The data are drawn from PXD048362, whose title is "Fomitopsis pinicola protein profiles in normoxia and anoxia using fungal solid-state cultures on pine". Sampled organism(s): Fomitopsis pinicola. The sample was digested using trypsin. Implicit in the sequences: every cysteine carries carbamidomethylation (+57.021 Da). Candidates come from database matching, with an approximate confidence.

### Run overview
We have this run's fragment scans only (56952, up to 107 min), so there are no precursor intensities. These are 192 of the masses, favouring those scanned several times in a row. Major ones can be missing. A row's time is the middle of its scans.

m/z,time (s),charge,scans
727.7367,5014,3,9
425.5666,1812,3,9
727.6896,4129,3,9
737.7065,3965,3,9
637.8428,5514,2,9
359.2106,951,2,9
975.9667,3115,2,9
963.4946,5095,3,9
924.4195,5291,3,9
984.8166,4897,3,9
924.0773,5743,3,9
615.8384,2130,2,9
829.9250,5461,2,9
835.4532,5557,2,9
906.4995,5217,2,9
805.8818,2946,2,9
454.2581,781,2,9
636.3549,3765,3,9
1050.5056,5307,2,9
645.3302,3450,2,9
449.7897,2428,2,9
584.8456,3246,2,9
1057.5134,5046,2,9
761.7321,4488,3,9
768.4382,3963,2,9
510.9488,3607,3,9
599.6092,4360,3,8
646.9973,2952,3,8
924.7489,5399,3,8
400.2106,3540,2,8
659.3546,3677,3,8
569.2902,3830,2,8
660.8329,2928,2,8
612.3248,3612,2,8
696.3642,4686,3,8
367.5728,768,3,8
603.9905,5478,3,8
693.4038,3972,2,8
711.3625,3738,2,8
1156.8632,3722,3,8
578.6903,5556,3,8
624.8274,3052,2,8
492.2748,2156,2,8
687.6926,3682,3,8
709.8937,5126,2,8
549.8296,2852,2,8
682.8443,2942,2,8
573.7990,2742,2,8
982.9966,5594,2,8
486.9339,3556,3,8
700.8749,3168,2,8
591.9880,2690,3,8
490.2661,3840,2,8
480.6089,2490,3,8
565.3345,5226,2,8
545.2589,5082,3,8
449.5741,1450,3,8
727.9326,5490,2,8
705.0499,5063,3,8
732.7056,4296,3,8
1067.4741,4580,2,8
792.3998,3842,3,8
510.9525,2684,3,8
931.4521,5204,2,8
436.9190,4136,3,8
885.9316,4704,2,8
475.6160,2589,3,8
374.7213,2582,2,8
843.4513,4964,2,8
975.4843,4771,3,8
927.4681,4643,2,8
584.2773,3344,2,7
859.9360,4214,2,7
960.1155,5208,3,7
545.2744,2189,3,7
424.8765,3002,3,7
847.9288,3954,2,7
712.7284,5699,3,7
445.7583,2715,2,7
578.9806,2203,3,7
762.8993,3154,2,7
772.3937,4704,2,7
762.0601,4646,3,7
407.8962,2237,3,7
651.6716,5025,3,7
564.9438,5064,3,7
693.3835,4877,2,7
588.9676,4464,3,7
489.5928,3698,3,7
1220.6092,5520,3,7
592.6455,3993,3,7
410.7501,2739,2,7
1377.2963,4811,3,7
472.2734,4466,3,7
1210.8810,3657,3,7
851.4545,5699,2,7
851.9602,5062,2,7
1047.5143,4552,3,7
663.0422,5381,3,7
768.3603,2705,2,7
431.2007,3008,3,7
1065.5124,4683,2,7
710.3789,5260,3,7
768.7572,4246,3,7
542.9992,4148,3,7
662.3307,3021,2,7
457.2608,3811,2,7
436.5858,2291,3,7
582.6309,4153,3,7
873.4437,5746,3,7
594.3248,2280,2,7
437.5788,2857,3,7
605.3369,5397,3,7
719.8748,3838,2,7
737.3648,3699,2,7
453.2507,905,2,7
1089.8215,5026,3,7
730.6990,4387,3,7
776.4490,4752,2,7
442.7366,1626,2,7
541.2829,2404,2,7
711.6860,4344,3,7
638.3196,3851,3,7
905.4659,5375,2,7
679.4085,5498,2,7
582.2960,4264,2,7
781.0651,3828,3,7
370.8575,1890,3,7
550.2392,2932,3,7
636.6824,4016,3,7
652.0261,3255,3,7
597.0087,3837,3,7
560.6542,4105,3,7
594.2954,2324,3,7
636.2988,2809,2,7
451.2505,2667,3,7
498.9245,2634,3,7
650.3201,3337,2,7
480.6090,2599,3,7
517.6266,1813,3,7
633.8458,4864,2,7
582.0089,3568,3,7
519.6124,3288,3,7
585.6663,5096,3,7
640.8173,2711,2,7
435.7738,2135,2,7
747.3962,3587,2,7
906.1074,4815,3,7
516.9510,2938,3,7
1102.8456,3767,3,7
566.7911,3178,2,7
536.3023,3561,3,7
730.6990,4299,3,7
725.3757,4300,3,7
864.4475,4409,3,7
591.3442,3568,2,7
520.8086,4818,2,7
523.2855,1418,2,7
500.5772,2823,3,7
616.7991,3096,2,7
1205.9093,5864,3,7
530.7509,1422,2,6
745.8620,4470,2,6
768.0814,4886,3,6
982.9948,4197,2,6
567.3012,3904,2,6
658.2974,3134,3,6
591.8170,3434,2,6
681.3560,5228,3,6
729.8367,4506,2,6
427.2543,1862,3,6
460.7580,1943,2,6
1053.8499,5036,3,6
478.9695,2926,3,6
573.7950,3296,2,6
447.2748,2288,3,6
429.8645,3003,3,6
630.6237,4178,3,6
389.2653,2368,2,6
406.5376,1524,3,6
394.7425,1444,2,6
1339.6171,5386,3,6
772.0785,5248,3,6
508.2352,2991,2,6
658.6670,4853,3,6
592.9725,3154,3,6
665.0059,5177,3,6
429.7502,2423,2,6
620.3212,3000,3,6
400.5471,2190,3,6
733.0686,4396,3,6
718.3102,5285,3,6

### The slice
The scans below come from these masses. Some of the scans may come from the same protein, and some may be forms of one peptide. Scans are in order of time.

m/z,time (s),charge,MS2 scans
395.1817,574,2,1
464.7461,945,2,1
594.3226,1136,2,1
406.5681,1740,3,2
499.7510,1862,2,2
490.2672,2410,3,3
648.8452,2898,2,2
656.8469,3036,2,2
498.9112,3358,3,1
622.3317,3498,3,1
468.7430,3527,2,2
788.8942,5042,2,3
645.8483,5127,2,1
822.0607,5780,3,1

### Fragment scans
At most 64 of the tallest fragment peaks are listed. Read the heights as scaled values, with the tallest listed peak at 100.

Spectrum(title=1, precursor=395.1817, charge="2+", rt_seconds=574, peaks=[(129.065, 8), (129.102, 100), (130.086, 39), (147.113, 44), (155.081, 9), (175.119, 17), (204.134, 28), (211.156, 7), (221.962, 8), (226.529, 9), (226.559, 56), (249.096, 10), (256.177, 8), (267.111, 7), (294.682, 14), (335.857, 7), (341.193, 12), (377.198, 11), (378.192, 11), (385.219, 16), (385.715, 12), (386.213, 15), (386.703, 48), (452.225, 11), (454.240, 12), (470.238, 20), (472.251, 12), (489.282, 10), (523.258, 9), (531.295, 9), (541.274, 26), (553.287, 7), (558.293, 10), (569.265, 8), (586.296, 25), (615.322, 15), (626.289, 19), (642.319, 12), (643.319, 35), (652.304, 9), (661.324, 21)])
Sequence: M[Oxidation]TAEGHK
Confidence: 0.99
From: RNA helicase (FOMPIDRAFT_1029640, S8E9E5, Fomitopsis schrenkii)
Identified fragments: y1-H2O = 129.102, y1-NH3 = 130.086, y1 = 147.113, y3 = 341.193, y4-H2O = 452.225, y4 = 470.238, y5-H2O = 523.258, y5 = 541.274, y6 = 642.319

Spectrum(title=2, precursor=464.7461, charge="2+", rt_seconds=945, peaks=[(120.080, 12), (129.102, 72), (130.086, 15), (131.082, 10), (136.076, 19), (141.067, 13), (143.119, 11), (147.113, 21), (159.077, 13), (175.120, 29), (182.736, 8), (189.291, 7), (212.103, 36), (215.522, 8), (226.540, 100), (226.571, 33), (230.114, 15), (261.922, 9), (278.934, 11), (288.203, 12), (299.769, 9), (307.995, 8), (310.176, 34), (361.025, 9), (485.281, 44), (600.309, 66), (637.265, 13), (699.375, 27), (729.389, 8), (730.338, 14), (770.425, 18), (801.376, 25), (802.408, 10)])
Sequence: ASAVDGGPVR
Confidence: 0.99
From: NAD(P)-binding protein (DAEQUDRAFT_762437, A0A165T8K6, Daedalea quercina)
Identified fragments: a2 = 131.082, b2-H2O = 141.067, b2 = 159.077, y1 = 175.120, b3-H2O = 212.103, b3 = 230.114, y5 = 485.281, y6 = 600.309, y7 = 699.375, y8 = 770.425

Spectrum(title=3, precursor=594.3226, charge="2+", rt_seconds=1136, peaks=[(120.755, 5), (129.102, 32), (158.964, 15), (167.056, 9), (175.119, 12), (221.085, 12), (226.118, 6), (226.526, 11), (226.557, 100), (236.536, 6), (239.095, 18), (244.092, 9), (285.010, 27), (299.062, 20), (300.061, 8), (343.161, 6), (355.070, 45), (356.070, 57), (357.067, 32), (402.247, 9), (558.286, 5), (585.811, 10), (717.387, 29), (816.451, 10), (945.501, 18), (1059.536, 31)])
Sequence: KNEVTVDNIR
Confidence: 0.99
From: RNA helicase (FOMPIDRAFT_1029640, S8E9E5, Fomitopsis schrenkii)
Identified fragments: y1 = 175.119, b2-NH3 = 226.118, NEV internal = 343.161, y3 = 402.247, prec-NH3^2 = 585.811, y6 = 717.387, y7 = 816.451, y8 = 945.501, y9 = 1059.536

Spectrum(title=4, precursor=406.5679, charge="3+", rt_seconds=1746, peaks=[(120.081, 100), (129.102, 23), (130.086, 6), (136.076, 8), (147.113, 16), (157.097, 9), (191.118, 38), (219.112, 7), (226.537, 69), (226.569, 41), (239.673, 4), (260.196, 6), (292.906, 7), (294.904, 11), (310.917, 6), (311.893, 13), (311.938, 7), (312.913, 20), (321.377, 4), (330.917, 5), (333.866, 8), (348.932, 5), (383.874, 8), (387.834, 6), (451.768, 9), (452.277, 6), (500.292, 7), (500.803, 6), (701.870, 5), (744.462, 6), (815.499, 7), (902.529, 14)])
Sequence: FAPSANKIELK
Confidence: 0.99
From: RNA helicase (FOMPIDRAFT_1029640, S8E9E5, Fomitopsis schrenkii)
Identified fragments: imm. F = 120.081, y1-H2O = 129.102, y1-NH3 = 130.086, y1 = 147.113, a2 = 191.118, b2 = 219.112, y2 = 260.196, y9^3 = 333.866, y8^2 = 451.768, y9^2 = 500.292, y6 = 744.462, y7 = 815.499, y8 = 902.529

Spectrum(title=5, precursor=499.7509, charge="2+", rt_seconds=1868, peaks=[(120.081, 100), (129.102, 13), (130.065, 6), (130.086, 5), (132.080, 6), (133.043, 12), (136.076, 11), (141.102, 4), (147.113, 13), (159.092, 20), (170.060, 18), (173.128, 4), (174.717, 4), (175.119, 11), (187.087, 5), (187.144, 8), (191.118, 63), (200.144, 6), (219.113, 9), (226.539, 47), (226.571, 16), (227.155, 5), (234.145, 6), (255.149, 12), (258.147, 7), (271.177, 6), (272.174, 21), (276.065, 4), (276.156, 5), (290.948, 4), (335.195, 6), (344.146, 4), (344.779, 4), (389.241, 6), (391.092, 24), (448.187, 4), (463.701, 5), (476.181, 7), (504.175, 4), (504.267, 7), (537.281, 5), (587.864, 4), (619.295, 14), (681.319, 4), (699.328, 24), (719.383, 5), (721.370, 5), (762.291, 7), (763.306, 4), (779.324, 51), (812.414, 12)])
Sequence: WISYNTSK
Confidence: 0.99
From: NAD-binding protein (FOMPIDRAFT_134270, S8G6S7, Fomitopsis schrenkii)
Identified fragments: y1-H2O = 129.102, y1-NH3 = 130.086, imm. Y = 136.076, y1 = 147.113, imm. W = 159.092, y2 = 234.145, a2 = 272.174, y3 = 335.195, y6-H2O = 681.319, y6 = 699.328, y7 = 812.414
Looks chimeric with: AFCDDLEK/2 at m/z 499.22, with b2 = 219.113, y2 = 276.156, y3 = 389.241, y4 = 504.267, y5 = 619.295, y6 = 779.324

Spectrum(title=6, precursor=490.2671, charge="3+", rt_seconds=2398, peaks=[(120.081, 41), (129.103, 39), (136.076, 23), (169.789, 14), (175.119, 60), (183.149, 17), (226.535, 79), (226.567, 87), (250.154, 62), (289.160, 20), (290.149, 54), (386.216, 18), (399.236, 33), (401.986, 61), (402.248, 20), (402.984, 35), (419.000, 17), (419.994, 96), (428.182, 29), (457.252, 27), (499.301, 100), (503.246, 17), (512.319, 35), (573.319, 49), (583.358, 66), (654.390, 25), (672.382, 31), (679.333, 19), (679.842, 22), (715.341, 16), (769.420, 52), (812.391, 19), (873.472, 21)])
Sequence: RLEIAADSNPLNR
Confidence: 0.99
From: NAD-binding protein (FOMPIDRAFT_134270, S8G6S7, Fomitopsis schrenkii)
Identified fragments: y1 = 175.119, y4^2 = 250.154, y2 = 289.160, b3 = 399.236, y3 = 402.248, y4 = 499.301, b4 = 512.319, b5 = 583.358, b6 = 654.390, b7 = 769.420

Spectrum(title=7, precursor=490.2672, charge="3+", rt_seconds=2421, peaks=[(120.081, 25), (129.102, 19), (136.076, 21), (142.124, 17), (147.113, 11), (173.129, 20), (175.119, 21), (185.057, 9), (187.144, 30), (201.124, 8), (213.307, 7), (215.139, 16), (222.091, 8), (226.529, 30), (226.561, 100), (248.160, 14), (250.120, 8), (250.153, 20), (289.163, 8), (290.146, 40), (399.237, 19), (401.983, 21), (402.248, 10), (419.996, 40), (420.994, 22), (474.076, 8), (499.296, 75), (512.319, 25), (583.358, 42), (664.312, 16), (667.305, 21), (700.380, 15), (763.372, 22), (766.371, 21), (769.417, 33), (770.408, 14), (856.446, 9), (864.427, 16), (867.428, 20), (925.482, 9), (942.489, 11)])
The same precursor as scan 6 and at about the same time. Shared peaks include that scan's b4, b5, b7, y1, y2, y3, y4 and y4^2.
Sequence: RLEIAADSNPLNR
Confidence: 0.99
From: NAD-binding protein (FOMPIDRAFT_134270, S8G6S7, Fomitopsis schrenkii)
Identified fragments: y1 = 175.119, y4^2 = 250.153, y2 = 289.163, b3 = 399.237, y3 = 402.248, y4 = 499.296, b4 = 512.319, b5 = 583.358, y6 = 700.380, b7 = 769.417, b8 = 856.446

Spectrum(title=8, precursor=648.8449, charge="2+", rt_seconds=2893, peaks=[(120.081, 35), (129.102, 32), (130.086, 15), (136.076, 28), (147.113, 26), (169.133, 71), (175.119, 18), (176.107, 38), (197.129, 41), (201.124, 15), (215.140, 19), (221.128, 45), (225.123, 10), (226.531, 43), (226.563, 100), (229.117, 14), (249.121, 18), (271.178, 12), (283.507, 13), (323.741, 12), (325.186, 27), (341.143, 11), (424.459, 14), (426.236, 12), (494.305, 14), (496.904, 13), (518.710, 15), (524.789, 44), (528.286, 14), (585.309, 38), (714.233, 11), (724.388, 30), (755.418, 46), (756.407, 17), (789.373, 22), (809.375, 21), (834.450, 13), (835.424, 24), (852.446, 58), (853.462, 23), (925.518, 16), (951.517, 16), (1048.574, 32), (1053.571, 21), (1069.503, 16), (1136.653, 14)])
Sequence: FTPVQTEYAIK
Confidence: 0.99
From: RNA helicase (FOMPIDRAFT_1029640, S8E9E5, Fomitopsis schrenkii)
Identified fragments: imm. F = 120.081, y1-H2O = 129.102, y1-NH3 = 130.086, imm. Y = 136.076, y1 = 147.113, a2 = 221.128, b2 = 249.121, PVQ internal = 325.186, TPVQ internal = 426.236, y4 = 494.305, y9^2 = 524.789, y6 = 724.388, y7-NH3 = 835.424, y7 = 852.446, y8 = 951.517, y9 = 1048.574

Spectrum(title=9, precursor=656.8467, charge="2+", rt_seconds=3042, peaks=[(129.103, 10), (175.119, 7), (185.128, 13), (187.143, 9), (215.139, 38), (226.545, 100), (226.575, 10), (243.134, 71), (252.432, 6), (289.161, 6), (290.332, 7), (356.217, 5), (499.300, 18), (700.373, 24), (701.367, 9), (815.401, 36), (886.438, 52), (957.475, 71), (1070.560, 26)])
Against scan 6, this peptide measures about 156.10 Da lighter. Recurring here: scan 6's y1, y2 and y4. Shifted by that mass: that scan's b3 to 243.134 (b2 here), b4 to 356.217 (b3 here).
Sequence: LEIAADSNPLNR
Confidence: 0.99
From: NAD-binding protein (FOMPIDRAFT_134270, S8G6S7, Fomitopsis schrenkii)
Identified fragments: y1 = 175.119, IA internal = 185.128, a2 = 215.139, b2 = 243.134, y2 = 289.161, b3 = 356.217, y4 = 499.300, y6 = 700.373, y7 = 815.401, y8 = 886.438, y9 = 957.475, y10 = 1070.560

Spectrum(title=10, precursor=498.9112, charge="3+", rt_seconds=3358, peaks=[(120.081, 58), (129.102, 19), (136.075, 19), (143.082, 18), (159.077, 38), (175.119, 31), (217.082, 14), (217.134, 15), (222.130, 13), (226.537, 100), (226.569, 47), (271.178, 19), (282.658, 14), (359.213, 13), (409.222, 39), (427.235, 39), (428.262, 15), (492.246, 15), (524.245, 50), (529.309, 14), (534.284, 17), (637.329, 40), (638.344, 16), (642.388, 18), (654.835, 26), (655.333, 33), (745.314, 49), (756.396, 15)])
Sequence: DASERDAIIDSFR
Confidence: 0.99
From: RNA helicase (FOMPIDRAFT_1029640, S8E9E5, Fomitopsis schrenkii)
Identified fragments: imm. F = 120.081, a2 = 159.077, y1 = 175.119, SE internal = 217.082, y3 = 409.222, y4 = 524.245, y5 = 637.329, y11^2 = 654.835, y11^2+i = 655.333, b7 = 745.314

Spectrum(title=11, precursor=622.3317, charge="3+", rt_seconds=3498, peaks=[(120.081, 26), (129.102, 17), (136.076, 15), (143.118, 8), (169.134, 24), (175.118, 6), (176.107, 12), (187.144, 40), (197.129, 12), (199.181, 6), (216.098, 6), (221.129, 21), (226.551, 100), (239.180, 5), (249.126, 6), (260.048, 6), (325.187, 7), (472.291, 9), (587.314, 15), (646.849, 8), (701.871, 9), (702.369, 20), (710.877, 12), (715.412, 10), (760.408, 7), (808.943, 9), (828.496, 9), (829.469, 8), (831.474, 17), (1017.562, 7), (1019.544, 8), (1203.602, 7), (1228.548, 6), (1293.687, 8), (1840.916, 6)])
Sequence: FTPVQTEYAIKDSLPR
Confidence: 0.50
Other possibilities: FTPVQTEYAIKDSIPR, probability 0.50
The I/L forms fit the peaks equally well.
From: RNA helicase (FOMPIDRAFT_1029640, S8E9E5, Fomitopsis schrenkii)
Identified fragments (top candidate): imm. F = 120.081, imm. Y = 136.076, y1 = 175.118, a2 = 221.129, b2 = 249.126, PVQ internal = 325.187, y4 = 472.291, y5 = 587.314, y11^2 = 646.849, y12-H2O^2 = 701.871, y12-NH3^2 = 702.369, y12^2 = 710.877, y6 = 715.412, y13^2 = 760.408, y14^2 = 808.943, y7 = 828.496

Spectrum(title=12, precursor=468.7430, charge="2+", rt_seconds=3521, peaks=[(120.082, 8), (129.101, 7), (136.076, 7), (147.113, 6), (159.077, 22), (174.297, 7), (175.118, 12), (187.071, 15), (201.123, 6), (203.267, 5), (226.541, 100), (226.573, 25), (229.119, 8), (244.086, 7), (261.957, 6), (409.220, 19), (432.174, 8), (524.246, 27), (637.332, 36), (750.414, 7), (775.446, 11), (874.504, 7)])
Against scan 10, this peptide measures about 558.24 Da lighter. Recurring here: that scan's y1, y3, y4 and y5. Moved by the same mass: that scan's b7 to 187.071 (b2 here).
Sequence: DAIIDSFR
Confidence: 0.99
From: RNA helicase (FOMPIDRAFT_1029640, S8E9E5, Fomitopsis schrenkii)
Identified fragments: imm. F = 120.082, a2 = 159.077, y1 = 175.118, b2 = 187.071, ID-CO internal = 201.123, ID internal = 229.119, y3 = 409.220, y4 = 524.246, y5 = 637.332, y6 = 750.414

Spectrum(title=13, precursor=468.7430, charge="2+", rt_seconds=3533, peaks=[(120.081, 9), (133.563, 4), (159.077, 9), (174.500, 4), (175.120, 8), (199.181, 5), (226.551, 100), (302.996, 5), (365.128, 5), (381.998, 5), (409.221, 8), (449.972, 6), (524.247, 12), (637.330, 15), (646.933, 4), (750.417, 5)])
Same precursor as scan 12 and at about the same time. The peaks in common include that scan's y1, y3, y4, y5 and y6.
Sequence: DAIIDSFR
Confidence: 0.99
From: RNA helicase (FOMPIDRAFT_1029640, S8E9E5, Fomitopsis schrenkii)
Identified fragments: imm. F = 120.081, a2 = 159.077, y1 = 175.120, y3 = 409.221, y4 = 524.247, y5 = 637.330, y6 = 750.417

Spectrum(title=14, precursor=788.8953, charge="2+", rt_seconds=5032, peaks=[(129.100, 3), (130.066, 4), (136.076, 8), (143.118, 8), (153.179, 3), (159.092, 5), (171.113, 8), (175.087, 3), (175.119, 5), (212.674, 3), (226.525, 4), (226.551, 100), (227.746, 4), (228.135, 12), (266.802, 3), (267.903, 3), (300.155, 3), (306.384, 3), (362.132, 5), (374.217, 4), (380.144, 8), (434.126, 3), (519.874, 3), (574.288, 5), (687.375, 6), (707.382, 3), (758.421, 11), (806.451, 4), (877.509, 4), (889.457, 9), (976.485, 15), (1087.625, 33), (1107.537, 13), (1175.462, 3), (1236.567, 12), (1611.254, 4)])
Sequence: GLGLEMSMALAEAGAR
Confidence: 0.99
From: NAD-binding protein (FOMPIDRAFT_134270, S8G6S7, Fomitopsis schrenkii)
Identified fragments: a2 = 143.118, b2 = 171.113, y1 = 175.119, b3 = 228.135, GLE internal = 300.155, y4 = 374.217, y6 = 574.288, y7 = 687.375, y8 = 758.421, y9 = 889.457, y10 = 976.485, y11 = 1107.537, y12 = 1236.567

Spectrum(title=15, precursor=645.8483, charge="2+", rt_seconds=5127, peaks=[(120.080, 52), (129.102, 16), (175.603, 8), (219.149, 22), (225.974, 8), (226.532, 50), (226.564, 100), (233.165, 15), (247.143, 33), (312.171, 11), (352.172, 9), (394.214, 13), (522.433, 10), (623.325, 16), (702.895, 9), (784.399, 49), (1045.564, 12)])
Sequence: FVFIPYVYSR
Confidence: 0.90
From: NAD(P)-binding protein (DAEQUDRAFT_762437, A0A165T8K6, Daedalea quercina)
Identified fragments: imm. F = 120.080, a2 = 219.149, b2 = 247.143, b3 = 394.214, y6 = 784.399

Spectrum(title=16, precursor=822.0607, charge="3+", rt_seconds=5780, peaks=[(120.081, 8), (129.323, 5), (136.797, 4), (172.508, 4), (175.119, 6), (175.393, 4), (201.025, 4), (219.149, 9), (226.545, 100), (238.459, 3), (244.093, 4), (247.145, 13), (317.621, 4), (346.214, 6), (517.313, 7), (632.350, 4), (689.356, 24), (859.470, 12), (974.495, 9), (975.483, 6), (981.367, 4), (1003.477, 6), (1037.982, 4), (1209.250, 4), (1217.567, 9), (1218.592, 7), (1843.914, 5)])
Sequence: VFVLDEADNMLDQDGLGDQTLR
Confidence: 0.90
From: RNA helicase (FOMPIDRAFT_1029640, S8E9E5, Fomitopsis schrenkii)
Identified fragments: imm. F = 120.081, y1 = 175.119, a2 = 219.149, b2 = 247.145, b3 = 346.214, y4 = 517.313, y6 = 689.356, y8 = 859.470, y9 = 974.495, a9 = 975.483, b9 = 1003.477, y11 = 1217.567

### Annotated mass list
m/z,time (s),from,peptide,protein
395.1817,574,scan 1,M[Oxidation]TAEGHK,RNA helicase (S8E9E5)
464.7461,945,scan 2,ASAVDGGPVR,NAD(P)-binding protein (A0A165T8K6)
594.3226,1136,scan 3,KNEVTVDNIR,RNA helicase (S8E9E5)
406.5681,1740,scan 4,FAPSANKIELK,RNA helicase (S8E9E5)
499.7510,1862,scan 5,WISYNTSK,NAD-binding protein (S8G6S7)
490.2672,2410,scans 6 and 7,RLEIAADSNPLNR,NAD-binding protein (S8G6S7)
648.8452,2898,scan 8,FTPVQTEYAIK,RNA helicase (S8E9E5)
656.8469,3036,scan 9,LEIAADSNPLNR,NAD-binding protein (S8G6S7)
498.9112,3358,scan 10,DASERDAIIDSFR,RNA helicase (S8E9E5)
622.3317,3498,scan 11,FTPVQTEYAIKDSLPR (I or L uncertain),RNA helicase (S8E9E5)
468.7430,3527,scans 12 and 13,DAIIDSFR,RNA helicase (S8E9E5)
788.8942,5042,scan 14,GLGLEMSMALAEAGAR,NAD-binding protein (S8G6S7)
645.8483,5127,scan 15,FVFIPYVYSR,NAD(P)-binding protein (A0A165T8K6)
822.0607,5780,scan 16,VFVLDEADNMLDQDGLGDQTLR,RNA helicase (S8E9E5)

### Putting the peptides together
- Scans 1, 3, 4, 8, 10, 11, 12, 13 and 16: 8 peptides of RNA helicase (FOMPIDRAFT_1029640, S8E9E5, Fomitopsis schrenkii). These scans cover residues 196-211, 244-265, 295-315, 360-366 and 375-387 of its 499 residues.
- Scans 2 and 15: 2 peptides of NAD(P)-binding protein (DAEQUDRAFT_762437, A0A165T8K6, Daedalea quercina). These scans cover residues 263-272 and 300-309 of its 334 residues.
- Scans 5, 6, 7, 9 and 14: 4 peptides of NAD-binding protein (FOMPIDRAFT_134270, S8G6S7, Fomitopsis schrenkii). These scans cover residues 101-116, 249-256 and 300-312 of its 348 residues.